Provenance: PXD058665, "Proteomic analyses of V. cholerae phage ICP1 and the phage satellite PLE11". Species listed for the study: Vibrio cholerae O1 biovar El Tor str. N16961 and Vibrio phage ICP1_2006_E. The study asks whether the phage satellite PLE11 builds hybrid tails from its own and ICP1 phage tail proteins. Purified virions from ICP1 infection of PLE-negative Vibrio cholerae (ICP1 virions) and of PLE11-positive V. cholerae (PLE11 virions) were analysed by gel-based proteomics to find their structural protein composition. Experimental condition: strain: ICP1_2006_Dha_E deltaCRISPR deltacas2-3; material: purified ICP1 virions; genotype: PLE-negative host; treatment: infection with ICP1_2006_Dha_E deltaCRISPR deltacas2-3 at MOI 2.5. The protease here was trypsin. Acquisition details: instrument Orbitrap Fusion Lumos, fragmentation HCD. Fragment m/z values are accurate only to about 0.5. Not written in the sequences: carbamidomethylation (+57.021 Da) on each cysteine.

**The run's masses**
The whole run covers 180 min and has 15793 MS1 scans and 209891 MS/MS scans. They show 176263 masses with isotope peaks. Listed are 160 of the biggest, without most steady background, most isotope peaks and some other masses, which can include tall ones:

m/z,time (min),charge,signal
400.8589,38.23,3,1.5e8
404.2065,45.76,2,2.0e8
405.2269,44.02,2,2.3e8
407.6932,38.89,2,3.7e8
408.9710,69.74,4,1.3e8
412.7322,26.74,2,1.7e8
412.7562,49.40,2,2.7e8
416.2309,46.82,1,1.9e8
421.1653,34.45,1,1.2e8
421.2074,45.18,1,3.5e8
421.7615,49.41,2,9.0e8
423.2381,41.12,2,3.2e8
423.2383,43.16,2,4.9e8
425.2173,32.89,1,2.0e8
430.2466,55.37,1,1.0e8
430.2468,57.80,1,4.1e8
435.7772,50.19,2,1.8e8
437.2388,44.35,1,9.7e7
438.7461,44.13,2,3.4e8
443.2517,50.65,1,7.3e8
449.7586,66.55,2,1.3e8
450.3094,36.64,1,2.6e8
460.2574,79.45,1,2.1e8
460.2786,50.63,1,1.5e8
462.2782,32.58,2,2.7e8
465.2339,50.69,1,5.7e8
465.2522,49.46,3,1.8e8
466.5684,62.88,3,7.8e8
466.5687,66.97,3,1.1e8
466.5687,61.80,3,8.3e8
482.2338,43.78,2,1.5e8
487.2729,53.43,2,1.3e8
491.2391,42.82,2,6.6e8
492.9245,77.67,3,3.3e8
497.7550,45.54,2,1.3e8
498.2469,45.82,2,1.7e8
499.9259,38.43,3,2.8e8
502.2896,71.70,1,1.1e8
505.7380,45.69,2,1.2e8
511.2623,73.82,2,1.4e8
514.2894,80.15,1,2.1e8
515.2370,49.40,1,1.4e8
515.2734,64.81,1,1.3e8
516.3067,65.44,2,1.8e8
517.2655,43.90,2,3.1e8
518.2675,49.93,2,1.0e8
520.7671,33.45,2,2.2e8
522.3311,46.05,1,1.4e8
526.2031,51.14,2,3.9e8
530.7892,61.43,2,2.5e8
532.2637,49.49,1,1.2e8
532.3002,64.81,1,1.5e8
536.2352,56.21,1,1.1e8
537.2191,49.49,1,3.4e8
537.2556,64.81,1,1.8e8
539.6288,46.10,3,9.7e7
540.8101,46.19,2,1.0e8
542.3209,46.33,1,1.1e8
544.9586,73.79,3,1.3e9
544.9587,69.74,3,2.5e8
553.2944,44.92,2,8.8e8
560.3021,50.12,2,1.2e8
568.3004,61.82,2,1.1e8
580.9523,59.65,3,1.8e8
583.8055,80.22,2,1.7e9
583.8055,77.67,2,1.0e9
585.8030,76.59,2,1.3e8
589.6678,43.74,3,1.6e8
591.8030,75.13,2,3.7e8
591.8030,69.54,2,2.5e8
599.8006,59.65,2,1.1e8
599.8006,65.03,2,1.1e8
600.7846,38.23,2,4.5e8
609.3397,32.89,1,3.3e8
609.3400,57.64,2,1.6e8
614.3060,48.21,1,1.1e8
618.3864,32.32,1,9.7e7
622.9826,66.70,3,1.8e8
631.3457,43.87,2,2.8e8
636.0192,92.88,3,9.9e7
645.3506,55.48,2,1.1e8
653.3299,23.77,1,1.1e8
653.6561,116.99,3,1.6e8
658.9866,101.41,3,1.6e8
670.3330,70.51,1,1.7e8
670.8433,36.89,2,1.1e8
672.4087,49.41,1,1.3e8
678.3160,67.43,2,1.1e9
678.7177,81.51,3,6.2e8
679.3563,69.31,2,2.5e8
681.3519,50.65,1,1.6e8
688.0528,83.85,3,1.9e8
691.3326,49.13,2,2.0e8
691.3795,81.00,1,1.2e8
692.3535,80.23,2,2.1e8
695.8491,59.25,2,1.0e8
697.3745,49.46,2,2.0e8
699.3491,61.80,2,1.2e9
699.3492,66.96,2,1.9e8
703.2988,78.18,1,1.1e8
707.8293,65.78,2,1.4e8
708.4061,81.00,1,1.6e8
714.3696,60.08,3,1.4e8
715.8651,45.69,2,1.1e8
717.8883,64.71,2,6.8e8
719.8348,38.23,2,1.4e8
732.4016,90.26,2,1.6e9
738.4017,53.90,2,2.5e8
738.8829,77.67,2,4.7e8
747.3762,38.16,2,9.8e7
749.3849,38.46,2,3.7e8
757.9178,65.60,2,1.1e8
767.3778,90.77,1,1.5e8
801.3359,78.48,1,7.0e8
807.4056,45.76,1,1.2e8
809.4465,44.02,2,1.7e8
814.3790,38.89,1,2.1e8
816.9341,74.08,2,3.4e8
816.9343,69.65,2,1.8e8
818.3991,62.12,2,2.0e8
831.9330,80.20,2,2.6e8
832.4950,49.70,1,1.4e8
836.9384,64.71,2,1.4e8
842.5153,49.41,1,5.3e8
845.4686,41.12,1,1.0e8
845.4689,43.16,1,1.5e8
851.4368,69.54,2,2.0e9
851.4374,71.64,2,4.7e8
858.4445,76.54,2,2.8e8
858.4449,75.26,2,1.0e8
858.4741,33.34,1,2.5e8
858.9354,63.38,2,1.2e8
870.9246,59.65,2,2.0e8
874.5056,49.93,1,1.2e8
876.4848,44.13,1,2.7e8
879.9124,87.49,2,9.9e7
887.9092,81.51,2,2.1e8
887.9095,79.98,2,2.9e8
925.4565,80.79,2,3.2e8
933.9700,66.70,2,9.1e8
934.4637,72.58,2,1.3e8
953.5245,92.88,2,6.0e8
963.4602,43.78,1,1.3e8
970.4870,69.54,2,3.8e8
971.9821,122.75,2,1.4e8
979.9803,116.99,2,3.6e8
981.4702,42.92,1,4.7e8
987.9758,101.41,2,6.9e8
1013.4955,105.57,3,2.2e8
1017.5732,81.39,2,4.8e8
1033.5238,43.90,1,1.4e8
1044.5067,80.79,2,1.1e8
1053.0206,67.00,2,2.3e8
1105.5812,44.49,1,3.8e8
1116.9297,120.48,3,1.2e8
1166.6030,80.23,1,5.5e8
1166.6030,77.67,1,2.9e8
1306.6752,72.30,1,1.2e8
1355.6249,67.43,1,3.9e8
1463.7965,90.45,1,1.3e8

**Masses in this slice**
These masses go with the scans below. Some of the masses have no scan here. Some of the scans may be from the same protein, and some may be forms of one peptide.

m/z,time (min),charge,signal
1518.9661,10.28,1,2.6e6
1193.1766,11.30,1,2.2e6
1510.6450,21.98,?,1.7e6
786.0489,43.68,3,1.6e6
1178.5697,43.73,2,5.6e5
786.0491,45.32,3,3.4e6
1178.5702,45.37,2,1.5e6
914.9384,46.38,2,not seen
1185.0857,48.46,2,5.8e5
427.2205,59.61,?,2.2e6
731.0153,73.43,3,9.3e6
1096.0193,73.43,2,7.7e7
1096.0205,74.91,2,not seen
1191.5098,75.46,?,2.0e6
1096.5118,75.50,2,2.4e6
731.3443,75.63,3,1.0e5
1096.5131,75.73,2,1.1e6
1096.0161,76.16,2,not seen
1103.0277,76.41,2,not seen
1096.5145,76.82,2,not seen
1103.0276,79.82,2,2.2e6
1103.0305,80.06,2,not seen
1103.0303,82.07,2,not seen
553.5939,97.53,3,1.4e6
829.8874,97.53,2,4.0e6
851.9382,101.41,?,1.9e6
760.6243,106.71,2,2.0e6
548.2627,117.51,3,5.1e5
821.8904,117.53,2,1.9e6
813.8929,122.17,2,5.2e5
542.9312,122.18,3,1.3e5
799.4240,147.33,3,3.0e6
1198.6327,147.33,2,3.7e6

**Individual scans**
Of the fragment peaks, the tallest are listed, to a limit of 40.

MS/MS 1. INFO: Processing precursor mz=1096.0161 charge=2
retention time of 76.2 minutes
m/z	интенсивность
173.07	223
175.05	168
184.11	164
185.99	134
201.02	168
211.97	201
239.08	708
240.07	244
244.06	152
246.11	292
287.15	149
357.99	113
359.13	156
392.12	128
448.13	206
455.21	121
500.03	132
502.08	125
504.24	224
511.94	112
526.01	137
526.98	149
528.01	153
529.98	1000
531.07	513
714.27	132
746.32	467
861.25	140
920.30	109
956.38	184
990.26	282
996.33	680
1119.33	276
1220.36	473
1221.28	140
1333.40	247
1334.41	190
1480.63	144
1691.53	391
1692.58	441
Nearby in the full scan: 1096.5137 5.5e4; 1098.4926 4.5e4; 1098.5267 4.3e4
Identified fragments: [(175.05, "y1 +R"), (246.11, "y2 +A"), (504.24, "y4 +EE"), (746.32, "y6 +IE"), (861.25, "y7 +D"), (990.26, "y8 +E"), (1119.33, "y9 +E"), (1220.36, "y10 +T"), (1333.40, "y11 +L"), (1480.63, "y12 +F"), (1691.53, "y14 +PN"), (996.33, "y17²⁺ +GQN"), (201.02, "b2 +VT"), (500.03, "b5 +GQN"), (173.07, "a2"), (357.99, "y3-NH3 or a4"), (1221.28, "y10 isotope"), (1334.41, "y11 isotope"), (1692.58, "y14 isotope")]
Peptide call: VTGQNPNFLTEEDIEEEAR
Estimated probability: 99%
Source protein: Uncharacterized protein ORF126 (ORF126, F1D1E9, Vibrio phage ICP1)

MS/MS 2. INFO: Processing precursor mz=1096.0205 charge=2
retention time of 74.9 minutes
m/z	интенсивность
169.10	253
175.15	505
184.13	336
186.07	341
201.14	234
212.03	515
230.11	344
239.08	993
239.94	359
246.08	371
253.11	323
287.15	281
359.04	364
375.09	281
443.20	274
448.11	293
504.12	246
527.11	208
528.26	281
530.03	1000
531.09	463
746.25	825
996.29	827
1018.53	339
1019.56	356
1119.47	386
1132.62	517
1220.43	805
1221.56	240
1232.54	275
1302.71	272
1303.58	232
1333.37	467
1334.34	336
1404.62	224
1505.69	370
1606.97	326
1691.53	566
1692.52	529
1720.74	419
Same precursor as scan 1. The peaks in common include scan 1's y2, y4, y6, y9, y10, y11, y14 and y17²⁺.
Identified fragments: [(175.15, "y1 +R"), (246.08, "y2 +A"), (375.09, "y3 +E"), (504.12, "y4 +E"), (746.25, "y6 +IE"), (1119.47, "y9 +EED"), (1220.43, "y10 +T"), (1333.37, "y11 +L"), (1691.53, "y14 +PNF"), (996.29, "y17²⁺ +GQN"), (201.14, "b2 +VT"), (230.11, "a3"), (1221.56, "y10 isotope"), (1334.34, "y11 isotope"), (1692.52, "y14 isotope")]
Peptide call: VTGQNPNFLTEEDIEEEAR
Estimated probability: 99%
Source protein: Uncharacterized protein ORF126 (ORF126, F1D1E9, Vibrio phage ICP1)

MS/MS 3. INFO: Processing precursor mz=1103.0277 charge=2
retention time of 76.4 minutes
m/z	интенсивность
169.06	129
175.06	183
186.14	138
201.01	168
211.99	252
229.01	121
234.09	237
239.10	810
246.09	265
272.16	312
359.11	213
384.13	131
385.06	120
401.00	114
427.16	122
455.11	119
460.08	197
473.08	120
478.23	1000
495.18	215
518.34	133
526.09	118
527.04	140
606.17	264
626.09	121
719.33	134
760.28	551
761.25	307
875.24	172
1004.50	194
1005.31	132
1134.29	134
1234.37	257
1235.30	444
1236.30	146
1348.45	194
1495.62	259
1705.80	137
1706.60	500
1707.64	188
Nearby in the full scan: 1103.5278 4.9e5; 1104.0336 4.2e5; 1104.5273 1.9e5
Identified fragments: [(175.06, "y1 +R"), (246.09, "y2 +A"), (518.34, "y4 +E(me)E"), (760.28, "y6 +IE"), (875.24, "y7 +D"), (1004.50, "y8 +E"), (1234.37, "y10 +TE"), (1705.80, "y14"), (201.01, "b2 +VT"), (229.01, "y2-NH3"), (761.25, "y6 isotope"), (1005.31, "y8 isotope")]
Peptide call: VTGQNPNFLTEEDIEE(me)EAR
Estimated probability: 40%
Close rivals: VTGQNPNFLTEEDIEEE(me)AR [40%]
Source protein: Uncharacterized protein ORF126 (ORF126, F1D1E9, Vibrio phage ICP1)

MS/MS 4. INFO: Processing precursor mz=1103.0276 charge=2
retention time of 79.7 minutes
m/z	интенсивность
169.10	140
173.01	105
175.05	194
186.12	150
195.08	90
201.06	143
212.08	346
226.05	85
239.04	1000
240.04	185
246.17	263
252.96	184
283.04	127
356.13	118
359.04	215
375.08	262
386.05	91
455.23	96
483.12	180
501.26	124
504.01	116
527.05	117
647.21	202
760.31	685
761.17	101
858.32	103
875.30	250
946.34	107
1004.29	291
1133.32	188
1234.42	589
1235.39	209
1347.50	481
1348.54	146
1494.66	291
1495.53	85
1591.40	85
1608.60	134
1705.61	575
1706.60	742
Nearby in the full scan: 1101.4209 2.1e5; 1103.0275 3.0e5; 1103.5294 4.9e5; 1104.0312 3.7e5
Compared with scan 2, this peptide measures about 14.01 Da heavier. Recurring here: that scan's b2, y1, y2, y3 and y4. Moved by the same mass: that scan's y6 to 760.31, y9 to 1133.32, y10 to 1234.42, y11 to 1347.50, y14 to 1705.61.
Identified fragments: [(175.05, "y1 +R"), (246.17, "y2 +A"), (375.08, "y3 +E"), (504.01, "y4 +E"), (647.21, "y5 +E(me)"), (760.31, "y6 +I"), (875.30, "y7 +D"), (1004.29, "y8 +E"), (1133.32, "y9 +E"), (1234.42, "y10 +T"), (1347.50, "y11 +L"), (1494.66, "y12 +F"), (1608.60, "y13 +N"), (1705.61, "y14 +P"), (201.06, "b2 +VT"), (386.05, "b4 +GQ"), (858.32, "b8"), (483.12, "b5-NH3"), (173.01, "a2"), (761.17, "y6 isotope"), (1235.39, "y10 isotope"), (1348.54, "y11 isotope"), (1495.53, "y12 isotope"), (1706.60, "y14 isotope")]
Peptide call: VTGQNPNFLTEEDIE(me)EEAR
Estimated probability: 65%
Close rivals: VTGQNPNFLTEEDIEE(me)EAR [20%]
Source protein: Uncharacterized protein ORF126 (ORF126, F1D1E9, Vibrio phage ICP1)

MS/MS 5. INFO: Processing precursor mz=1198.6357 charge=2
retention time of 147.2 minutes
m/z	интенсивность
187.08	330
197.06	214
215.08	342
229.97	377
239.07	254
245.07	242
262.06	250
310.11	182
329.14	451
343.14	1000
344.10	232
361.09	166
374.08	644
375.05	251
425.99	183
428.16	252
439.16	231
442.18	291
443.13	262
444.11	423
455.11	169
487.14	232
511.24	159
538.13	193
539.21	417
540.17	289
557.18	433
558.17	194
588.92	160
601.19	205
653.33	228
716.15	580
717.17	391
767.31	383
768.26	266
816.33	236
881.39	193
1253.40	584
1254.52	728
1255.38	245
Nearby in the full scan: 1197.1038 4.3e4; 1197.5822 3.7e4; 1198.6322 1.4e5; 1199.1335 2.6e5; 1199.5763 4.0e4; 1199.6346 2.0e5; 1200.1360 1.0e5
Identified fragments: [(439.16, "y3 +YEK"), (538.13, "y4 +V"), (767.31, "y6 +ND"), (1253.40, "y10"), (215.08, "b2 +IT"), (442.18, "b4 +IN"), (557.18, "b5 +D"), (197.06, "b2-H2O"), (310.11, "b3-H2O"), (539.21, "b5-H2O"), (187.08, "a2"), (653.33, "y5 or b6-NH3"), (558.17, "b5 isotope")]
Peptide call: ITINDIVFNIPFEINDVYEK
Estimated probability: 90%
Source protein: Uncharacterized protein ORF126 (ORF126, F1D1E9, Vibrio phage ICP1)

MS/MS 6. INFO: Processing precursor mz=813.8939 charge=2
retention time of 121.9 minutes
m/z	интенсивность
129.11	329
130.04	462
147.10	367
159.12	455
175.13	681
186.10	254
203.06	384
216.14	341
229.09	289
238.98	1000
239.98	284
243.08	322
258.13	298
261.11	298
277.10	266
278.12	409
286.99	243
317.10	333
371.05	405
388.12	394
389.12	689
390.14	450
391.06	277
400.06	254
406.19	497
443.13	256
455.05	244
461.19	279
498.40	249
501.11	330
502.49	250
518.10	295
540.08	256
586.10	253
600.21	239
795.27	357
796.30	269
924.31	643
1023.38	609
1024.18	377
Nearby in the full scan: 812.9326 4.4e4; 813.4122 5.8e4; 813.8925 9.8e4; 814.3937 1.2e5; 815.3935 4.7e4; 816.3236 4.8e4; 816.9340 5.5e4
Identified fragments: [(147.10, "y1 +K"), (278.12, "y2 +M"), (406.19, "y3 +Q"), (795.27, "y6 +FLE"), (924.31, "y7 +E"), (1023.38, "y8 +V"), (203.06, "b2 +MA"), (317.10, "b3 +N"), (129.11, "y1-H2O"), (261.11, "y2-NH3"), (388.12, "y3-H2O"), (400.06, "b4-H2O"), (586.10, "b5-H2O"), (175.13, "a2"), (159.12, "imm. W"), (1024.18, "y8 isotope")]
Peptide call: MANTWVEFLEQMK
Estimated probability: 99%
Source protein: Uncharacterized protein ORF126 (ORF126, F1D1E9, Vibrio phage ICP1)

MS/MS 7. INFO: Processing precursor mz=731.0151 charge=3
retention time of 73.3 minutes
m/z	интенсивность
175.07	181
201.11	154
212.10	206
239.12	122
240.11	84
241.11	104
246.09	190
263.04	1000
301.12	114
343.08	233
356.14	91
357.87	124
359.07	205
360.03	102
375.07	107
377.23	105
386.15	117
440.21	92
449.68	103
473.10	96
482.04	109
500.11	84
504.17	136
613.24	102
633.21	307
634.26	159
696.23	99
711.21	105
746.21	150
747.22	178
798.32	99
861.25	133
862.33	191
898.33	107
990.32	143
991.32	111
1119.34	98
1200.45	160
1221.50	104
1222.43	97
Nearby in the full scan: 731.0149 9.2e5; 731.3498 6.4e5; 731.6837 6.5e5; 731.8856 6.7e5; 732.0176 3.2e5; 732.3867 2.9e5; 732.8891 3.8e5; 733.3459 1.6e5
Same neutral mass as scan 2, in a different charge state, but 2 min earlier. Shared peaks include scan 2's b2, y1, y2, y3, y4, y6 and y9.
Identified fragments: [(175.07, "y1 +R"), (246.09, "y2 +A"), (375.07, "y3 +E"), (504.17, "y4 +E"), (633.21, "y5 +E"), (746.21, "y6 +I"), (861.25, "y7 +D"), (990.32, "y8 +E"), (1119.34, "y9 +E"), (798.32, "y13²⁺"), (201.11, "b2 +VT"), (386.15, "b4 +GQ"), (500.11, "b5 +N"), (711.21, "b7 +PN"), (356.14, "b7²⁺"), (634.26, "y5 isotope"), (991.32, "y8 isotope")]
Peptide call: VTGQNPNFLTEEDIEEEAR
Estimated probability: 99%
Source protein: Uncharacterized protein ORF126 (ORF126, F1D1E9, Vibrio phage ICP1)

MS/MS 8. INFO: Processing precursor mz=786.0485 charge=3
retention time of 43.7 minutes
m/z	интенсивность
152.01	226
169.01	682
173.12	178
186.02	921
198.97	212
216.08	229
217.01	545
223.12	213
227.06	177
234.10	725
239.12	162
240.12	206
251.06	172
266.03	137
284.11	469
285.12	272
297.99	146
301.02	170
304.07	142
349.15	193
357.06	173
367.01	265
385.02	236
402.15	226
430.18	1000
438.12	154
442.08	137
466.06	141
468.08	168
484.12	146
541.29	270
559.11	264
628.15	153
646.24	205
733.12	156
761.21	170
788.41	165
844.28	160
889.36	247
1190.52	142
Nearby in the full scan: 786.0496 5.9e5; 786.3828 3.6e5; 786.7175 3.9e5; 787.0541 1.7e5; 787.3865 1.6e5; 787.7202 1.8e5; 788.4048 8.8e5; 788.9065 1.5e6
Identified fragments: [(234.10, "y2 +SK"), (430.18, "y4 +PV"), (559.11, "y5 +E"), (788.41, "y7 +TK"), (889.36, "y8 +T"), (1190.52, "y11 +N(deam)SV"), (646.24, "y12²⁺ +T"), (186.02, "b2 +GQ"), (301.02, "b3 +D"), (402.15, "b4 +T"), (251.06, "b5²⁺ +V"), (217.01, "y2-NH3"), (169.01, "b2-NH3"), (284.11, "b3-NH3"), (385.02, "b4-NH3"), (484.12, "b5-NH3"), (216.08, "y2-H2O or y4²⁺"), (541.29, "y5-H2O or b6-NH3")]
Peptide call: GQDTVGQYSETN(deam)SVTTKEPVSK
Estimated probability: 75%
Close rivals: GQDTVGQ(deam)YSETNSVTTKEPVSK [10%]
Source protein: Uncharacterized protein ORF126 (ORF126, F1D1E9, Vibrio phage ICP1)

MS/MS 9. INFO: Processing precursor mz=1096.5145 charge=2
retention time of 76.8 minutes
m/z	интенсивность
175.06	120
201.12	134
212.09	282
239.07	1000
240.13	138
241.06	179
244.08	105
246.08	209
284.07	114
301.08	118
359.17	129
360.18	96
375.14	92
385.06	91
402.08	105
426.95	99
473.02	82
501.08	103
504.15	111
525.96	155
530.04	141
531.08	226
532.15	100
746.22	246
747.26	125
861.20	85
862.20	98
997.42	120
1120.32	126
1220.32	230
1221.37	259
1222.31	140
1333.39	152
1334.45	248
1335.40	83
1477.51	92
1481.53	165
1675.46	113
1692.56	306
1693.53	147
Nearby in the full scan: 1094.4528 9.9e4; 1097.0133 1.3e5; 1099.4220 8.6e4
Identified fragments: [(175.06, "y1 +R"), (246.08, "y2 +A"), (375.14, "y3 +E"), (504.15, "y4 +E"), (746.22, "y6 +IE"), (861.20, "y7 +D"), (1220.32, "y10 +TEE"), (1333.39, "y11 +L"), (201.12, "b2 +VT"), (501.08, "b5 +GQN(deam)"), (473.02, "a5"), (747.26, "y6 isotope")]
Peptide call: VTGQN(deam)PNFLTEEDIEEEAR
Estimated probability: 15%
Close rivals: VTGQ(deam)NPNFLTEEDIEEEAR [10%]; VTGQNPN(deam)FLTEEDIEEEAR [5%]
Source protein: Uncharacterized protein ORF126 (ORF126, F1D1E9, Vibrio phage ICP1), if the peptide is right

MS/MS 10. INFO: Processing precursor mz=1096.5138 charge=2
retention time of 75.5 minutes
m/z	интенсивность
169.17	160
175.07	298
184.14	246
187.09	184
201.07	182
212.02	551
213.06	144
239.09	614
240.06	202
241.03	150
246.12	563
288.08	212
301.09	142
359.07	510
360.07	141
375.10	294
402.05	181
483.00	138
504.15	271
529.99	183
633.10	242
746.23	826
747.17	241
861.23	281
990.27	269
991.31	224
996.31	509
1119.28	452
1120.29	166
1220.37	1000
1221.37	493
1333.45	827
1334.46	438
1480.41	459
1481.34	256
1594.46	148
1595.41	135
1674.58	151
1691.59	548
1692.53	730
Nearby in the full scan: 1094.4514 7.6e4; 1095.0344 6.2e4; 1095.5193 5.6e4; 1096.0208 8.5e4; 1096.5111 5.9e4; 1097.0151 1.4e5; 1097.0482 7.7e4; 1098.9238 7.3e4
Identified fragments: [(175.07, "y1 +R"), (246.12, "y2 +A"), (375.10, "y3 +E"), (504.15, "y4 +E"), (633.10, "y5 +E"), (746.23, "y6 +I"), (861.23, "y7 +D"), (990.27, "y8 +E"), (1119.28, "y9 +E"), (1220.37, "y10 +T"), (1333.45, "y11 +L"), (1480.41, "y12 +F"), (1692.53, "y14 +PN(deam)"), (996.31, "y17²⁺ +GQN"), (201.07, "b2 +VT"), (1674.58, "y14-H2O"), (483.00, "b5-NH3"), (747.17, "y6 isotope"), (1120.29, "y9 isotope"), (1221.37, "y10 isotope"), (1334.46, "y11 isotope"), (1481.34, "y12 isotope")]
Peptide call: VTGQNPN(deam)FLTEEDIEEEAR
Estimated probability: 35%
Close rivals: VTGQ(deam)NPNFLTEEDIEEEAR [30%]; VTGQN(deam)PNFLTEEDIEEEAR [25%]; VTGQNPNFLTEEDIEEEAR as its M+1 isotope [5%]
Source protein: Uncharacterized protein ORF126 (ORF126, F1D1E9, Vibrio phage ICP1)

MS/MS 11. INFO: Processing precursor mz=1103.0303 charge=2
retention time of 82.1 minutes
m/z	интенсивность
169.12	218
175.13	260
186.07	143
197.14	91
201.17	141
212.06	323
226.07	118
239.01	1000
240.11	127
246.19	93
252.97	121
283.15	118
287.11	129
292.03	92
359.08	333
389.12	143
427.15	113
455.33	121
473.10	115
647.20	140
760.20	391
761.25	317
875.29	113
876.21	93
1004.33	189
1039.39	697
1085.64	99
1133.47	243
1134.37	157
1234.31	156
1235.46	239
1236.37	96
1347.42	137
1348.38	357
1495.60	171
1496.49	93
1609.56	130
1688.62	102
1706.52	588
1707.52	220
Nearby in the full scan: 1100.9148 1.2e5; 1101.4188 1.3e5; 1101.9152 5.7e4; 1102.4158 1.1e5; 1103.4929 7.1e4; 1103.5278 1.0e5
Against scan 2, this peptide measures about 14.02 Da heavier. The peaks in common include scan 2's b2, y1 and y2. Shifted by that mass: scan 2's y3 to 389.12, y6 to 760.20, y9 to 1133.47, y10 to 1234.31, y11 to 1347.42.
Identified fragments: [(175.13, "y1 +R"), (246.19, "y2 +A"), (389.12, "y3 +E(me)"), (647.20, "y5 +EE"), (760.20, "y6 +I"), (875.29, "y7 +D"), (1004.33, "y8 +E"), (1133.47, "y9 +E"), (1234.31, "y10 +T"), (1347.42, "y11 +L"), (201.17, "b2 +VT"), (1688.62, "y14-NH3"), (1134.37, "y9 isotope")]
Peptide call: VTGQNPNFLTEEDIEEE(me)AR
Estimated probability: 70%
Close rivals: VTGQNPNFLTEEDIE(me)EEAR [10%]; VTGQNPNFLTEEDIEE(me)EAR [10%]
Source protein: Uncharacterized protein ORF126 (ORF126, F1D1E9, Vibrio phage ICP1)

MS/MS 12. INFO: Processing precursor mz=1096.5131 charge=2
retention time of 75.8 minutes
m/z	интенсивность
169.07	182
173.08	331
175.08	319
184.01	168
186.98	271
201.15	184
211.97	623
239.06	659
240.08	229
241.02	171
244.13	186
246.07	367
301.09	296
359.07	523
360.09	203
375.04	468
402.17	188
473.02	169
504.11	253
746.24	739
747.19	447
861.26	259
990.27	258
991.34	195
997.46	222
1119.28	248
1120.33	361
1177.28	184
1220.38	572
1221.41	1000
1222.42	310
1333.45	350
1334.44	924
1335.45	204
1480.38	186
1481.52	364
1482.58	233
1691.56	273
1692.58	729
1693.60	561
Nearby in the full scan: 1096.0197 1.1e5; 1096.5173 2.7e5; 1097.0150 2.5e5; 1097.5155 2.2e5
Identified fragments: [(175.08, "y1 +R"), (246.07, "y2 +A"), (375.04, "y3 +E"), (504.11, "y4 +E"), (746.24, "y6 +IE"), (861.26, "y7 +D"), (990.27, "y8 +E"), (1119.28, "y9 +E"), (1220.38, "y10 +T"), (1333.45, "y11 +L"), (1480.38, "y12 +F"), (1692.58, "y14 +PN(deam)"), (201.15, "b2 +VT"), (184.01, "b2-NH3"), (173.08, "a2"), (747.19, "y6 isotope"), (991.34, "y8 isotope"), (1693.60, "y14 isotope")]
Peptide call: VTGQNPN(deam)FLTEEDIEEEAR
Estimated probability: 40%
Close rivals: VTGQ(deam)NPNFLTEEDIEEEAR [25%]; VTGQN(deam)PNFLTEEDIEEEAR [20%]
Source protein: Uncharacterized protein ORF126 (ORF126, F1D1E9, Vibrio phage ICP1)

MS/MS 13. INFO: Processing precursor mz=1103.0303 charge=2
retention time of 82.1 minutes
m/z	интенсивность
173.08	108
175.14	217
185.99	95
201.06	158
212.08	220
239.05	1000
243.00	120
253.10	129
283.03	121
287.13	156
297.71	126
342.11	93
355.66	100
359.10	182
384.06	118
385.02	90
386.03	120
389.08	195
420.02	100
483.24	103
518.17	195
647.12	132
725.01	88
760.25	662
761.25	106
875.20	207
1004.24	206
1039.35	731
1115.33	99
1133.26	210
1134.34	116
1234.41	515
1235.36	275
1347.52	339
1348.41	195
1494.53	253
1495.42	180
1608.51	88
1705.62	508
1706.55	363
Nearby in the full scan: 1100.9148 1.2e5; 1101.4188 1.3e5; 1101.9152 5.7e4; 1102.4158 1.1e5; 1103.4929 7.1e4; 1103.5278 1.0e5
Compared with scan 2, this peptide measures about 14.02 Da heavier. Shared peaks include scan 2's b2 and y1. Moved by the same mass: scan 2's y3 to 389.08, y4 to 518.17, y6 to 760.25, y9 to 1133.26, y10 to 1234.41.
Identified fragments: [(175.14, "y1 +R"), (389.08, "y3 +E(me)A"), (518.17, "y4 +E"), (647.12, "y5 +E"), (760.25, "y6 +I"), (875.20, "y7 +D"), (1004.24, "y8 +E"), (1133.26, "y9 +E"), (1234.41, "y10 +T"), (1347.52, "y11 +L"), (1494.53, "y12 +F"), (1608.51, "y13 +N"), (1705.62, "y14 +P"), (201.06, "b2 +VT"), (386.03, "b4 +GQ"), (1115.33, "y9-H2O"), (483.24, "b5-NH3"), (173.08, "a2"), (761.25, "y6 isotope"), (1134.34, "y9 isotope"), (1235.36, "y10 isotope"), (1348.41, "y11 isotope"), (1495.42, "y12 isotope"), (1706.55, "y14 isotope")]
Peptide call: VTGQNPNFLTEEDIEEE(me)AR
Estimated probability: 75%
Close rivals: VTGQNPNFLTEEDIEE(me)EAR [10%]
Source protein: Uncharacterized protein ORF126 (ORF126, F1D1E9, Vibrio phage ICP1)

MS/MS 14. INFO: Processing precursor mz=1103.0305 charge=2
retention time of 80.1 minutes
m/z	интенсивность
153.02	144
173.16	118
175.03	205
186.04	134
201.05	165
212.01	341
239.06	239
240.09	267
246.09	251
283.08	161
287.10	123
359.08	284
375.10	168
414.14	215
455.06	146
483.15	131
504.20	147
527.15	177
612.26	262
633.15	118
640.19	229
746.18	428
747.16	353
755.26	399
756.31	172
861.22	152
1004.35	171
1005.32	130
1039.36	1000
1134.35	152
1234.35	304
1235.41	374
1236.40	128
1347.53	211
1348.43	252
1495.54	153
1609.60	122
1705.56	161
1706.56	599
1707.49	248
Against scan 2, this peptide measures about 14.02 Da heavier. Recurring here: that scan's b2, y1, y2, y3, y4 and y6. Moved by the same mass: that scan's y10 to 1234.35, y11 to 1347.53, y14 to 1705.56.
Identified fragments: [(175.03, "y1 +R"), (246.09, "y2 +A"), (375.10, "y3 +E"), (504.20, "y4 +E"), (633.15, "y5 +E"), (746.18, "y6 +I"), (861.22, "y7 +D"), (1004.35, "y8 +E(me)"), (1234.35, "y10 +TE"), (1347.53, "y11 +L"), (1705.56, "y14 +PNF"), (201.05, "b2 +VT"), (240.09, "b3-H2O"), (483.15, "b5-NH3"), (173.16, "a2"), (1005.32, "y8 isotope")]
Peptide call: VTGQNPNFLTEE(me)DIEEEAR
Estimated probability: 80%
Close rivals: VTGQNPNFLTE(me)EDIEEEAR [5%]
Source protein: Uncharacterized protein ORF126 (ORF126, F1D1E9, Vibrio phage ICP1)

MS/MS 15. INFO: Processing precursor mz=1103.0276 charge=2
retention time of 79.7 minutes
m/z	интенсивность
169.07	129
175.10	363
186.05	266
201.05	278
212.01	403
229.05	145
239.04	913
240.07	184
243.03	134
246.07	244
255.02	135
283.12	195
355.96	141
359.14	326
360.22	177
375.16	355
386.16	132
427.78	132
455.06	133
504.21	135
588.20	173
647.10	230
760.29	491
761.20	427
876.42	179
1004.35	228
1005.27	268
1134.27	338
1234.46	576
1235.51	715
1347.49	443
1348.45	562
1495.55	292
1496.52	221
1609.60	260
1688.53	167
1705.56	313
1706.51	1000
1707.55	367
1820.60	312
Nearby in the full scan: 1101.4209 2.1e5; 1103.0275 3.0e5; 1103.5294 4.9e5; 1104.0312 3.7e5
Compared with scan 2, the neutral mass is about 14.01 Da heavier. Recurring here: scan 2's b2, y1, y2, y3 and y4. Moved by the same mass: scan 2's y6 to 760.29, y10 to 1234.46, y11 to 1347.49, y14 to 1705.56.
Identified fragments: [(175.10, "y1 +R"), (246.07, "y2 +A"), (375.16, "y3 +E"), (504.21, "y4 +E"), (647.10, "y5 +E(me)"), (760.29, "y6 +I"), (1004.35, "y8 +ED"), (1234.46, "y10 +TE"), (1347.49, "y11 +L"), (1705.56, "y14 +PNF"), (201.05, "b2 +VT"), (386.16, "b4 +GQ"), (229.05, "y2-NH3")]
Peptide call: VTGQNPNFLTEEDIE(me)EEAR
Estimated probability: 85%
Source protein: Uncharacterized protein ORF126 (ORF126, F1D1E9, Vibrio phage ICP1)

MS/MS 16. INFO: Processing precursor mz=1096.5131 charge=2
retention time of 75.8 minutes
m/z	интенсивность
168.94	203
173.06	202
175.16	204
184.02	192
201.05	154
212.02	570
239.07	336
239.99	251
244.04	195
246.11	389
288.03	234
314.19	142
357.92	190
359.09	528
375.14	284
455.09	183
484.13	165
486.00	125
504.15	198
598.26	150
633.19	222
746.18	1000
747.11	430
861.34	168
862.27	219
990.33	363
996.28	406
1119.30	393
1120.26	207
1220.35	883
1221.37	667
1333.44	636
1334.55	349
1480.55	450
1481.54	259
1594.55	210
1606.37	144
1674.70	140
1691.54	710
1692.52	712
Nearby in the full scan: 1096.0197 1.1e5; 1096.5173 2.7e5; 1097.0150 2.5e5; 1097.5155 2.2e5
Relative to scan 2, this peptide measures about 0.99 Da heavier. The peaks in common include scan 2's y3, y4, y6, y9, y10, y11, y14 and y17²⁺.
Identified fragments: [(175.16, "y1 +R"), (246.11, "y2 +A"), (375.14, "y3 +E"), (504.15, "y4 +E"), (633.19, "y5 +E"), (746.18, "y6 +I"), (861.34, "y7 +D"), (990.33, "y8 +E"), (1119.30, "y9 +E"), (1220.35, "y10 +T"), (1333.44, "y11 +L"), (1480.55, "y12 +F"), (1594.55, "y13 +N"), (1691.54, "y14 +P"), (996.28, "y17²⁺ +GQ(deam)N"), (201.05, "b2 +VT"), (598.26, "b6"), (486.00, "y4-H2O"), (1674.70, "y14-NH3"), (484.13, "b5-NH3"), (173.06, "a2"), (359.09, "a4"), (747.11, "y6 isotope"), (1120.26, "y9 isotope"), (1221.37, "y10 isotope"), (1334.55, "y11 isotope"), (1481.54, "y12 isotope"), (1692.52, "y14 isotope")]
Peptide call: VTGQ(deam)NPNFLTEEDIEEEAR
Estimated probability: 65%
Close rivals: VTGQN(deam)PNFLTEEDIEEEAR [30%]
Source protein: Uncharacterized protein ORF126 (ORF126, F1D1E9, Vibrio phage ICP1)

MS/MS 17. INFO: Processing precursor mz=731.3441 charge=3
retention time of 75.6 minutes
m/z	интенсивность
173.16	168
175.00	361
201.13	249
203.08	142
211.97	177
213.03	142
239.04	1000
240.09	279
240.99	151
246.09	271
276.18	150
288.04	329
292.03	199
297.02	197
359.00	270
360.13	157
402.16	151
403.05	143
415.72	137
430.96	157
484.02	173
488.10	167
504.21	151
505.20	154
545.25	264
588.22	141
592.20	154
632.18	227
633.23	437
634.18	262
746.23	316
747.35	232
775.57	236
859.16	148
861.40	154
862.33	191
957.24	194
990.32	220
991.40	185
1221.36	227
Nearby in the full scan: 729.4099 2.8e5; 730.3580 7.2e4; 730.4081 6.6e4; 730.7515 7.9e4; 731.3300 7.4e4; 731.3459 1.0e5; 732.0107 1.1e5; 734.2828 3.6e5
Identified fragments: [(175.00, "y1 +R"), (246.09, "y2 +A"), (504.21, "y4 +EE"), (633.23, "y5 +E"), (746.23, "y6 +I"), (861.40, "y7 +D"), (990.32, "y8 +E"), (201.13, "b2 +VT")]
Peptide call: VTGQ(deam)NPNFLTEEDIEEEAR
Estimated probability: 40%
Close rivals: VTGQN(deam)PNFLTEEDIEEEAR [30%]; VTGQNPN(deam)FLTEEDIEEEAR [15%]
Source protein: Uncharacterized protein ORF126 (ORF126, F1D1E9, Vibrio phage ICP1)

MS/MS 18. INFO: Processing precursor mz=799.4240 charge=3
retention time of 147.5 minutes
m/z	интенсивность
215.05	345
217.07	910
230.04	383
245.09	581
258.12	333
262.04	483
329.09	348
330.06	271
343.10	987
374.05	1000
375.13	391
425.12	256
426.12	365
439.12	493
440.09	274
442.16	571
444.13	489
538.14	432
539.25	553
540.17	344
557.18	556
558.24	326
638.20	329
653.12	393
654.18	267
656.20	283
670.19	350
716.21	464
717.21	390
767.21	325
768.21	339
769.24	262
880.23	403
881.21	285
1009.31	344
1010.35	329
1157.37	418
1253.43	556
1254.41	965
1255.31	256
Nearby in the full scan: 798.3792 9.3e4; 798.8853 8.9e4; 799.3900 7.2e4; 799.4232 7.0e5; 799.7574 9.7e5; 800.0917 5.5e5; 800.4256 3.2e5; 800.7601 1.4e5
The same neutral mass as scan 5, at another charge and at about the same time. The peaks in common include scan 5's b2, b4, b5, y3, y4, y6 and y10.
Identified fragments: [(439.12, "y3 +YEK"), (538.14, "y4 +V"), (653.12, "y5 +D"), (767.21, "y6 +N"), (880.23, "y7 +I"), (1009.31, "y8 +E"), (1253.43, "y10 +PF"), (215.05, "b2 +IT"), (442.16, "b4 +IN"), (557.18, "b5 +D"), (670.19, "b6 +I"), (425.12, "b4-NH3"), (881.21, "y7 isotope")]
Peptide call: ITINDIVFNIPFEINDVYEK
Estimated probability: 99%
Source protein: Uncharacterized protein ORF126 (ORF126, F1D1E9, Vibrio phage ICP1)

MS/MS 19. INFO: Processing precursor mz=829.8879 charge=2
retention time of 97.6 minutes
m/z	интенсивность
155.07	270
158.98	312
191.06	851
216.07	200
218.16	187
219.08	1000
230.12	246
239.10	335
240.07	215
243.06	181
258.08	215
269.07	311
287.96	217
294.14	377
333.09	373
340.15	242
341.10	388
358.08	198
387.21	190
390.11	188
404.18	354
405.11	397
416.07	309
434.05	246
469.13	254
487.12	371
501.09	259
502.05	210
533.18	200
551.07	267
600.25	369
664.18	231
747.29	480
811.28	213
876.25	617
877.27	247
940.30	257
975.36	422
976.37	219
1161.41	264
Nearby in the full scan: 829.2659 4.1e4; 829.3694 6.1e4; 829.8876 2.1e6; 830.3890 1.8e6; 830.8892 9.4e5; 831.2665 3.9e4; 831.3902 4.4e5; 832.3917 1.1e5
Identified fragments: [(294.14, "y2 +M(ox)K"), (551.07, "y4 +EQ"), (664.18, "y5 +L"), (811.28, "y6 +F"), (940.30, "y7 +E"), (219.08, "b2 +M(ox)A"), (333.09, "b3 +N"), (434.05, "b4 +T"), (404.18, "y3-H2O"), (533.18, "y4-H2O"), (416.07, "b4-H2O"), (191.06, "a2"), (158.98, "imm. W")]
Peptide call: M(ox)ANTWVEFLEQM(ox)K
Estimated probability: 99%
Source protein: Uncharacterized protein ORF126 (ORF126, F1D1E9, Vibrio phage ICP1)

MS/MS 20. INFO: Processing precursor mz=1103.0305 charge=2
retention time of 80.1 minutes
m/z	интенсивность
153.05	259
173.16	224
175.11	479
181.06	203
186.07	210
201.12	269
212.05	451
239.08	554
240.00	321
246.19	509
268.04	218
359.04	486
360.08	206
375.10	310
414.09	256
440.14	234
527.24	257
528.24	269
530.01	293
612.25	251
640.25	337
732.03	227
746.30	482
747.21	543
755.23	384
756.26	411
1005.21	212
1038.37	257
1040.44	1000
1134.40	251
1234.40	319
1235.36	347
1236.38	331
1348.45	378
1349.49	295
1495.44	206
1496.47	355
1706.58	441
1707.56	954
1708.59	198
Identified fragments: [(175.11, "y1 +R"), (246.19, "y2 +A"), (375.10, "y3 +E"), (746.30, "y6 +IEE"), (1234.40, "y10"), (201.12, "b2 +VT"), (173.16, "a2")]
Peptide call: VTGQNPNFLTEE(me)DIEEEAR
Estimated probability: 15%
Close rivals: VTGQNPNFLTE(me)EDIEEEAR [15%]; VTGQNPNFLTEED(me)IEEEAR [5%]
Source protein: Uncharacterized protein ORF126 (ORF126, F1D1E9, Vibrio phage ICP1), if the peptide is right

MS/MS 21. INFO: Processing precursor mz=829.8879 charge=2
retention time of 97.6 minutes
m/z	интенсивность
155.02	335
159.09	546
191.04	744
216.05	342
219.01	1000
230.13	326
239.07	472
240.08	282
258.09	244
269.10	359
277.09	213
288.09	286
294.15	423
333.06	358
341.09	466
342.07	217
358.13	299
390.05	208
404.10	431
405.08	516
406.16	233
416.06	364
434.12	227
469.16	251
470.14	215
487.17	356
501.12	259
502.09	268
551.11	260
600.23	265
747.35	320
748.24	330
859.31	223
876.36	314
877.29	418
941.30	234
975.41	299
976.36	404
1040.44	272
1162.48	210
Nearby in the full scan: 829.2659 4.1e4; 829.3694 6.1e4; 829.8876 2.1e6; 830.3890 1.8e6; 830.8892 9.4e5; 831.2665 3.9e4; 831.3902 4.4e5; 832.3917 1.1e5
The same precursor as scan 19 and at about the same time. Recurring here: scan 19's b2, b3, b4, y2 and y4.
Identified fragments: [(294.15, "y2 +M(ox)K"), (551.11, "y4 +EQ"), (219.01, "b2 +M(ox)A"), (333.06, "b3 +N"), (434.12, "b4 +T"), (277.09, "y2-NH3"), (404.10, "y3-H2O"), (416.06, "b4-H2O"), (191.04, "a2"), (159.09, "imm. W")]
Peptide call: M(ox)ANTWVEFLEQM(ox)K
Estimated probability: 99%
Source protein: Uncharacterized protein ORF126 (ORF126, F1D1E9, Vibrio phage ICP1)

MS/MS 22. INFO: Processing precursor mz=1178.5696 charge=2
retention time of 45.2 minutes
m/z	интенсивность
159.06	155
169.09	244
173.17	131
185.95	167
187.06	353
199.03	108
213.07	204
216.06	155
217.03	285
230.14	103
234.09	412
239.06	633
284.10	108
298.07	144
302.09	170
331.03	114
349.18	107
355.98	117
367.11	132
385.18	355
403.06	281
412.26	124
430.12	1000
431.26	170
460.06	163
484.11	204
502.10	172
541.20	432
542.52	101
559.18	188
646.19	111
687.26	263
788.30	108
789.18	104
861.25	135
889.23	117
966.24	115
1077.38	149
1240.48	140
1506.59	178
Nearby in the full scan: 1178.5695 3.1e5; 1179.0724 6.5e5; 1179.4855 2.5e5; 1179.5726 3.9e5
Identified fragments: [(234.09, "y2 +SK"), (430.12, "y4 +PV"), (788.30, "y7 +TKE"), (1506.59, "y14"), (187.06, "b2 +GQ(deam)"), (302.09, "b3 +D"), (403.06, "b4 +T"), (502.10, "b5 +V"), (216.06, "y2-H2O"), (217.03, "y2-NH3"), (412.26, "y4-H2O"), (169.09, "b2-H2O"), (284.10, "b3-H2O"), (385.18, "b4-H2O"), (484.11, "b5-H2O"), (159.06, "a2"), (541.20, "b6-H2O or y5-H2O"), (559.18, "b6 or y5"), (687.26, "b7 or y6"), (431.26, "y4 isotope")]
Peptide call: GQ(deam)DTVGQYSETNSVTTKEPVSK
Estimated probability: 95%
Source protein: Uncharacterized protein ORF126 (ORF126, F1D1E9, Vibrio phage ICP1)

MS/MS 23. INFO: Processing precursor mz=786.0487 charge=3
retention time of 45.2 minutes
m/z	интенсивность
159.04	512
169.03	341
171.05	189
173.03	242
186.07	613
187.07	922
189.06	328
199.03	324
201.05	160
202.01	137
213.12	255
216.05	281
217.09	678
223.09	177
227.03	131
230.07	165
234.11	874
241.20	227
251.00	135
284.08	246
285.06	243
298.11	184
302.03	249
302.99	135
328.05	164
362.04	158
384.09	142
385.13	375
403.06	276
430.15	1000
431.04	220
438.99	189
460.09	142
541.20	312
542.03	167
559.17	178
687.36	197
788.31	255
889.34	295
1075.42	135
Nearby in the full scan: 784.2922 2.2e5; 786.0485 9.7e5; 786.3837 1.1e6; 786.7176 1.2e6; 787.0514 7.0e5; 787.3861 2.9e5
The same neutral mass as scan 22, at another charge and at about the same time. The peaks in common include that scan's b2, b3, b4, y2, y4 and y7.
Identified fragments: [(234.11, "y2 +SK"), (430.15, "y4 +PV"), (687.36, "y6 +KE"), (788.31, "y7 +T"), (889.34, "y8 +T"), (1075.42, "y10 +SV"), (187.07, "b2 +GQ(deam)"), (302.03, "b3 +D"), (403.06, "b4 +T"), (217.09, "y2-NH3"), (169.03, "b2-H2O"), (284.08, "b3-H2O"), (385.13, "b4-H2O"), (159.04, "a2"), (216.05, "y2-H2O or y4²⁺"), (541.20, "b6-H2O or y5-H2O"), (559.17, "y5 or b6"), (431.04, "y4 isotope")]
Peptide call: GQ(deam)DTVGQYSETNSVTTKEPVSK
Estimated probability: 70%
Source protein: Uncharacterized protein ORF126 (ORF126, F1D1E9, Vibrio phage ICP1), if the peptide is right

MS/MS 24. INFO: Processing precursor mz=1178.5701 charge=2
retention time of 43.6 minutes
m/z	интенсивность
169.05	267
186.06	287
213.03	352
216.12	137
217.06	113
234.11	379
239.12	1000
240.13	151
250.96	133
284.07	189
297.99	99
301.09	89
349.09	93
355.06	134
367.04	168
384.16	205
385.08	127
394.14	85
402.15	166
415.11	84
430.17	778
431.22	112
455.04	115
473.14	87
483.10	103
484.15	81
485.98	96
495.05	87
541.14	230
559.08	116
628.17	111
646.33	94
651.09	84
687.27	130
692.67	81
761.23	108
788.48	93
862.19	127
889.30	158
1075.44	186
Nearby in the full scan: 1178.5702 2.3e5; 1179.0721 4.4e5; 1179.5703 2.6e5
The same precursor as scan 22, but 2 min earlier. A modification may sit on another residue here, which would move the fragments between the two sites. Shared peaks include scan 22's y2, y4 and y7.
Identified fragments: [(234.11, "y2 +SK"), (430.17, "y4 +PV"), (559.08, "y5 +E"), (687.27, "y6 +K"), (788.48, "y7 +T"), (889.30, "y8 +T"), (1075.44, "y10 +SV"), (646.33, "y12²⁺ +TN(deam)"), (186.06, "b2 +GQ"), (301.09, "b3 +D"), (402.15, "b4 +T"), (216.12, "y2-H2O"), (169.05, "b2-NH3"), (284.07, "b3-NH3"), (384.16, "b4-H2O"), (483.10, "b5-H2O"), (541.14, "b6-NH3"), (473.14, "a5"), (431.22, "y4 isotope")]
Peptide call: GQDTVGQYSETN(deam)SVTTKEPVSK
Estimated probability: 75%
Close rivals: GQDTVGQ(deam)YSETNSVTTKEPVSK [20%]
Source protein: Uncharacterized protein ORF126 (ORF126, F1D1E9, Vibrio phage ICP1)

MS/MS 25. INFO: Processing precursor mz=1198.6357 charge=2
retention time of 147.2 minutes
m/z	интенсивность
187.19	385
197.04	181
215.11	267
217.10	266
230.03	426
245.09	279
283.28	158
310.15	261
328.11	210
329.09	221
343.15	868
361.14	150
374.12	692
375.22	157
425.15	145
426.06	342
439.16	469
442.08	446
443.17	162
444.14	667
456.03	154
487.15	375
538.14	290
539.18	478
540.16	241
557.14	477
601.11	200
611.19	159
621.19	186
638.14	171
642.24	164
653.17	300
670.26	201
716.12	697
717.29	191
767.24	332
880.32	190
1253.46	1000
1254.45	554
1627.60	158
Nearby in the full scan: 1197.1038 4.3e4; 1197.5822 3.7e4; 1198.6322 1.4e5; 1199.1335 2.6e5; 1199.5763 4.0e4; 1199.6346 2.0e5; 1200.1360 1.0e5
Same precursor as scan 5 and at about the same time. The peaks in common include scan 5's b2, b4, b5, y3, y4, y6 and y10.
Identified fragments: [(439.16, "y3 +YEK"), (538.14, "y4 +V"), (653.17, "y5 +D"), (767.24, "y6 +N"), (880.32, "y7 +I"), (1253.46, "y10 +PFE"), (1627.60, "y13 +FNI"), (215.11, "b2 +IT"), (328.11, "b3 +I"), (442.08, "b4 +N"), (557.14, "b5 +D"), (670.26, "b6 +I"), (197.04, "b2-H2O"), (310.15, "b3-H2O"), (425.15, "b4-NH3"), (539.18, "b5-H2O"), (187.19, "a2"), (642.24, "a6"), (443.17, "b4 isotope"), (1254.45, "y10 isotope")]
Peptide call: ITINDIVFNIPFEINDVYEK
Estimated probability: 99%
Source protein: Uncharacterized protein ORF126 (ORF126, F1D1E9, Vibrio phage ICP1)

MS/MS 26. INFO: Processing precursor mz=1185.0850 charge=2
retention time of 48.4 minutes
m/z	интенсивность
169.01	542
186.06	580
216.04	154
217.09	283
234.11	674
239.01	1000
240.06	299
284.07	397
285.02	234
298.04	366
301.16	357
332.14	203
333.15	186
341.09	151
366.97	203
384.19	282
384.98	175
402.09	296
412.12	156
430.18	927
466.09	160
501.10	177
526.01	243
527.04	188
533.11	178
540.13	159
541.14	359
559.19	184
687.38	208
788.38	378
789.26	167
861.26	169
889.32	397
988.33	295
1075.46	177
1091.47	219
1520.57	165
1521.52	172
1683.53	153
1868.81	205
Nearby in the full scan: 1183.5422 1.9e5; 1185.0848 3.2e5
Against scan 22, the neutral mass is about 13.03 Da heavier. The peaks in common include that scan's y2, y4 and y7.
Identified fragments: [(234.11, "y2 +SK"), (333.15, "y3 +V"), (430.18, "y4 +P"), (559.19, "y5 +E"), (687.38, "y6 +K"), (788.38, "y7 +T"), (889.32, "y8 +T"), (988.33, "y9 +V"), (1075.46, "y10 +S"), (1520.57, "y14"), (1868.81, "y17 +GQY"), (186.06, "b2 +GQ"), (301.16, "b3 +D"), (402.09, "b4 +T"), (501.10, "b5 +V"), (216.04, "y2-H2O"), (217.09, "y2-NH3"), (412.12, "y4-H2O"), (169.01, "b2-NH3"), (284.07, "b3-NH3"), (384.19, "b4-H2O"), (540.13, "b6-H2O"), (541.14, "b6-NH3"), (789.26, "y7 isotope"), (1521.52, "y14 isotope")]
Peptide call: GQDTVGQYSE(me)TNSVTTKEPVSK
Estimated probability: 75%
Source protein: Uncharacterized protein ORF126 (ORF126, F1D1E9, Vibrio phage ICP1), if the peptide is right

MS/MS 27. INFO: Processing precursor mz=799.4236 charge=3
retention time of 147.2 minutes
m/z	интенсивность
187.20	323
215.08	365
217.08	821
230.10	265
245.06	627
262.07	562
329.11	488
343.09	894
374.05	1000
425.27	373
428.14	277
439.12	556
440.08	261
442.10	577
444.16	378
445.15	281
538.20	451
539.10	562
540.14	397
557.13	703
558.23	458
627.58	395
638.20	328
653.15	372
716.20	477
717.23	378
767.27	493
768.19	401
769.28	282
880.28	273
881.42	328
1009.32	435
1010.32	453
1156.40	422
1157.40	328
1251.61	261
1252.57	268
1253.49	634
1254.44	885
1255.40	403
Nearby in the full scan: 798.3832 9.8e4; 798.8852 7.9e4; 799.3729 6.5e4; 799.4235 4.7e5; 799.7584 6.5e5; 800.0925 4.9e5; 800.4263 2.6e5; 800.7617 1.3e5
The same precursor as scan 18 and at about the same time. Shared peaks include that scan's b5, y3, y4, y5, y6, y7, y8 and y10.
Identified fragments: [(439.12, "y3 +YEK"), (538.20, "y4 +V"), (653.15, "y5 +D"), (767.27, "y6 +N"), (880.28, "y7 +I"), (1009.32, "y8 +E"), (1156.40, "y9 +F"), (1253.49, "y10 +P"), (627.58, "y10²⁺"), (215.08, "b2 +IT"), (442.10, "b4 +IN"), (557.13, "b5 +D"), (1157.40, "y9 isotope")]
Peptide call: ITINDIVFNIPFEINDVYEK
Estimated probability: 99%
Source protein: Uncharacterized protein ORF126 (ORF126, F1D1E9, Vibrio phage ICP1)

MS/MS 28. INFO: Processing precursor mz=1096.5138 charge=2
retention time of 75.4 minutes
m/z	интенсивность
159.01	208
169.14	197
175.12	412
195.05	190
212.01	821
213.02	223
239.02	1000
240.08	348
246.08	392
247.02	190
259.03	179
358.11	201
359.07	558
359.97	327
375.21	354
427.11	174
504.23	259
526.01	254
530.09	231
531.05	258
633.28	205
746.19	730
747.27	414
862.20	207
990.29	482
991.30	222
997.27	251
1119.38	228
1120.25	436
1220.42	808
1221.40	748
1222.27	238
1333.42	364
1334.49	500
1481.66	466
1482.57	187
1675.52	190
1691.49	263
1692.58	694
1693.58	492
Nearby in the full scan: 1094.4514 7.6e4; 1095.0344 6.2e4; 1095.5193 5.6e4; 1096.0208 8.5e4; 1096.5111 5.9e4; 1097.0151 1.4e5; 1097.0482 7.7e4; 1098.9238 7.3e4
Identified fragments: [(175.12, "y1 +R"), (246.08, "y2 +A"), (375.21, "y3 +E"), (504.23, "y4 +E"), (633.28, "y5 +E"), (746.19, "y6 +I"), (990.29, "y8 +ED"), (1119.38, "y9 +E"), (1220.42, "y10 +T"), (1333.42, "y11 +L"), (1692.58, "y14 +PN(deam)F"), (1675.52, "y14-NH3"), (358.11, "a4 or y3-NH3"), (747.27, "y6 isotope"), (991.30, "y8 isotope"), (1221.40, "y10 isotope"), (1693.58, "y14 isotope")]
Peptide call: VTGQNPN(deam)FLTEEDIEEEAR
Estimated probability: 20%
Close rivals: VTGQ(deam)NPNFLTEEDIEEEAR [10%]; VTGQN(deam)PNFLTEEDIEEEAR [10%]
Source protein: Uncharacterized protein ORF126 (ORF126, F1D1E9, Vibrio phage ICP1), if the peptide is right

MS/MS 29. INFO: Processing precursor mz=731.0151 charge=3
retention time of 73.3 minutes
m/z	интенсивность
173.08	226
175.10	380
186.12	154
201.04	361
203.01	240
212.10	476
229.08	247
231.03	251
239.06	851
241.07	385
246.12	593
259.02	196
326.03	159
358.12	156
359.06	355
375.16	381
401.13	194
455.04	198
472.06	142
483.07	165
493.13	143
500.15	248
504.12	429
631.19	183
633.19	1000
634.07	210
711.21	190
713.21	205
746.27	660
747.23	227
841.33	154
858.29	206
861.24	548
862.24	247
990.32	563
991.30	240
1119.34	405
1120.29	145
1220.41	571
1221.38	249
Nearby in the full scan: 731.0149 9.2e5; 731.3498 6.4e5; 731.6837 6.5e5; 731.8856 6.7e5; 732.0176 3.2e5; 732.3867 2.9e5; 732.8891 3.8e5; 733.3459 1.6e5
The same precursor as scan 7 and at about the same time. Shared peaks include that scan's y2, y3, y4, y5, y6, y7, y8 and y9.
Identified fragments: [(175.10, "y1 +R"), (246.12, "y2 +A"), (375.16, "y3 +E"), (504.12, "y4 +E"), (633.19, "y5 +E"), (746.27, "y6 +I"), (861.24, "y7 +D"), (990.32, "y8 +E"), (1119.34, "y9 +E"), (1220.41, "y10 +T"), (201.04, "b2 +VT"), (500.15, "b5 +GQN"), (711.21, "b7 +PN"), (858.29, "b8 +F"), (229.08, "y2-NH3"), (483.07, "b5-NH3"), (841.33, "b8-NH3"), (173.08, "a2"), (472.06, "a5"), (358.12, "y3-NH3 or a4"), (634.07, "y5 isotope"), (747.23, "y6 isotope"), (862.24, "y7 isotope"), (991.30, "y8 isotope"), (1120.29, "y9 isotope"), (1221.38, "y10 isotope")]
Peptide call: VTGQNPNFLTEEDIEEEAR
Estimated probability: 99%
Source protein: Uncharacterized protein ORF126 (ORF126, F1D1E9, Vibrio phage ICP1)

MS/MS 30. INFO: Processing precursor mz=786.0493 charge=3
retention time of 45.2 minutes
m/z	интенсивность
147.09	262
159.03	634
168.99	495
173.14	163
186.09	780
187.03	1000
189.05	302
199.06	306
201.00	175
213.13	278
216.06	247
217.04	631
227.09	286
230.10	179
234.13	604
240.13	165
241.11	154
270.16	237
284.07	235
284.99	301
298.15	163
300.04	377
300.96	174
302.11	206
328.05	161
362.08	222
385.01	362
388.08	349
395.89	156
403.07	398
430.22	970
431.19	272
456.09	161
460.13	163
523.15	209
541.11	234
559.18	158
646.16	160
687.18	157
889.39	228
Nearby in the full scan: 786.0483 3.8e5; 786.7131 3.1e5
Same neutral mass as scan 22, at another charge and at about the same time. Recurring here: scan 22's b2, b3, b4, y2 and y4.
Identified fragments: [(147.09, "y1 +K"), (234.13, "y2 +S"), (430.22, "y4 +PV"), (889.39, "y8"), (187.03, "b2 +GQ(deam)"), (302.11, "b3 +D"), (403.07, "b4 +T"), (687.18, "b7 +VGQ"), (217.04, "y2-NH3"), (168.99, "b2-H2O"), (284.07, "b3-H2O"), (284.99, "b3-NH3"), (541.11, "b6-H2O"), (159.03, "a2"), (216.06, "y2-H2O or y4²⁺"), (559.18, "b6 or y5"), (646.16, "y12²⁺ or y18-H2O³⁺"), (431.19, "y4 isotope")]
Peptide call: GQ(deam)DTVGQYSETNSVTTKEPVSK
Estimated probability: 65%
Close rivals: GQDTVGQYSETN(deam)SVTTKEPVSK [5%]
Source protein: Uncharacterized protein ORF126 (ORF126, F1D1E9, Vibrio phage ICP1), if the peptide is right

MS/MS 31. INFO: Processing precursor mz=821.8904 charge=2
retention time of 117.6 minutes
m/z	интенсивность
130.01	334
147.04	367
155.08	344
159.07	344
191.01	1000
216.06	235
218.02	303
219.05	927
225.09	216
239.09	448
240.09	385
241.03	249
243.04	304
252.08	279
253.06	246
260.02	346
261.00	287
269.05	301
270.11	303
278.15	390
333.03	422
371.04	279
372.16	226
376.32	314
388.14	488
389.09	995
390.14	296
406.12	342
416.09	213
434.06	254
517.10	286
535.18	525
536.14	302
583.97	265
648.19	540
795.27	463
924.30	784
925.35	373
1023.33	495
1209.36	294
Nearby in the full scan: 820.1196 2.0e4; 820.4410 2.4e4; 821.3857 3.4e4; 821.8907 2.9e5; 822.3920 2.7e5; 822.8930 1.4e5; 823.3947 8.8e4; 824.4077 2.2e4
Compared with scan 19, the neutral mass is about 15.99 Da lighter. The peaks in common include that scan's b2, b3 and b4. Moved by the same mass: that scan's y2 to 278.15, y4 to 535.18, y5 to 648.19, y6 to 795.27, y7 to 924.30.
Identified fragments: [(147.04, "y1 +K"), (278.15, "y2 +M"), (406.12, "y3 +Q"), (535.18, "y4 +E"), (648.19, "y5 +L"), (795.27, "y6 +F"), (924.30, "y7 +E"), (1023.33, "y8 +V"), (1209.36, "y9 +W"), (219.05, "b2 +M(ox)A"), (333.03, "b3 +N"), (434.06, "b4 +T"), (260.02, "y2-H2O"), (388.14, "y3-H2O"), (517.10, "y4-H2O"), (416.09, "b4-H2O"), (191.01, "a2"), (159.07, "imm. W"), (925.35, "y7 isotope")]
Peptide call: M(ox)ANTWVEFLEQMK
Estimated probability: 99%
Source protein: Uncharacterized protein ORF126 (ORF126, F1D1E9, Vibrio phage ICP1)

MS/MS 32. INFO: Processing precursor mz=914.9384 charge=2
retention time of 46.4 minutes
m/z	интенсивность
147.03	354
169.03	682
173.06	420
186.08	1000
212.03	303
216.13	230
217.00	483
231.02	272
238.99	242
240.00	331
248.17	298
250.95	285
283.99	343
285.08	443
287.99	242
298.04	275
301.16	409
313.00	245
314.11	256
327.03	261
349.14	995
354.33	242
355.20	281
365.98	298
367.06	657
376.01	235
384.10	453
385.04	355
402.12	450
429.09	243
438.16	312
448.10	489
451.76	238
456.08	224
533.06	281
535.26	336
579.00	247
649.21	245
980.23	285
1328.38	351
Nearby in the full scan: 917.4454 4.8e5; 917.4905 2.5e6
Identified fragments: [(147.03, "y1 +K"), (248.17, "y2 +T"), (349.14, "y3 +T"), (448.10, "y4 +V"), (535.26, "y5 +S"), (649.21, "y6 +N"), (980.23, "y9 +SE(me)T"), (1328.38, "y12 +GQY"), (186.08, "b2 +GQ"), (301.16, "b3 +D"), (402.12, "b4 +T"), (231.02, "y2-NH3"), (169.03, "b2-NH3"), (283.99, "b3-NH3"), (384.10, "b4-H2O")]
Peptide call: GQDTVGQYSE(me)TNSVTTK
Estimated probability: 85%
Source protein: Uncharacterized protein ORF126 (ORF126, F1D1E9, Vibrio phage ICP1)

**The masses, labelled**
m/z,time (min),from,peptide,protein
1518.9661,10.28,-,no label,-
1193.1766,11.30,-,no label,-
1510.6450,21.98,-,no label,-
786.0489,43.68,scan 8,GQDTVGQYSETN(deam)SVTTKEPVSK (site uncertain),ORF126
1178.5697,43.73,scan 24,GQDTVGQYSETN(deam)SVTTKEPVSK (site uncertain),ORF126
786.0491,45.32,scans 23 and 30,GQ(deam)DTVGQYSETNSVTTKEPVSK (uncertain),"ORF126, if the peptide is right"
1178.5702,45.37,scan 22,GQ(deam)DTVGQYSETNSVTTKEPVSK,ORF126
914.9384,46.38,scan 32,GQDTVGQYSE(me)TNSVTTK,ORF126
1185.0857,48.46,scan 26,GQDTVGQYSE(me)TNSVTTKEPVSK (uncertain),"ORF126, if the peptide is right"
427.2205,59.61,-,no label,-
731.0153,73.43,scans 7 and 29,VTGQNPNFLTEEDIEEEAR,ORF126
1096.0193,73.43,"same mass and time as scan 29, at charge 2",VTGQNPNFLTEEDIEEEAR,ORF126
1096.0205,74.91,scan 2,VTGQNPNFLTEEDIEEEAR,ORF126
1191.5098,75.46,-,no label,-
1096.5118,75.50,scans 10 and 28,VTGQNPN(deam)FLTEEDIEEEAR (modification uncertain),ORF126
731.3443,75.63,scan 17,VTGQ(deam)NPNFLTEEDIEEEAR (site uncertain),ORF126
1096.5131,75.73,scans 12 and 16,VTGQ(deam)NPNFLTEEDIEEEAR (site uncertain),ORF126
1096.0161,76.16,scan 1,VTGQNPNFLTEEDIEEEAR,ORF126
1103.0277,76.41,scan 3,VTGQNPNFLTEEDIEE(me)EAR (site uncertain),ORF126
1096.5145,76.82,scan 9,VTGQN(deam)PNFLTEEDIEEEAR (only a guess),"ORF126, if the peptide is right"
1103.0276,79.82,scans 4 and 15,VTGQNPNFLTEEDIE(me)EEAR,ORF126
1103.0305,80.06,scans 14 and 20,VTGQNPNFLTEE(me)DIEEEAR (site uncertain),ORF126
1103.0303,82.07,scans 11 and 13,VTGQNPNFLTEEDIEEE(me)AR (site uncertain),ORF126
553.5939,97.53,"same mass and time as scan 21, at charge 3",M(ox)ANTWVEFLEQM(ox)K,ORF126
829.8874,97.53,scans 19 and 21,M(ox)ANTWVEFLEQM(ox)K,ORF126
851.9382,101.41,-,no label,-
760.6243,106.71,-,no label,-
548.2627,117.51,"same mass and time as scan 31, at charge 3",M(ox)ANTWVEFLEQMK,ORF126
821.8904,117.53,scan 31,M(ox)ANTWVEFLEQMK,ORF126
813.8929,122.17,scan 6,MANTWVEFLEQMK,ORF126
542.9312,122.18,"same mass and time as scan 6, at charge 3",MANTWVEFLEQMK,ORF126
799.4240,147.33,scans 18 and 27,ITINDIVFNIPFEINDVYEK,ORF126
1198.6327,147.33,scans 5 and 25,ITINDIVFNIPFEINDVYEK,ORF126

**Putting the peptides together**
- Scans 1, 2, 3, 4, 5, 6, 7, 8, 10, 11, 12, 13, 14, 15, 16, 17, 18, 19, 21, 22, 24, 25, 27, 29, 31 and 32: 5 peptides of Uncharacterized protein ORF126 (ORF126, F1D1E9, Vibrio phage ICP1). These scans cover residues 108-181 of its 185 residues. Scans 9, 20, 23, 26, 28 and 30 may belong here too.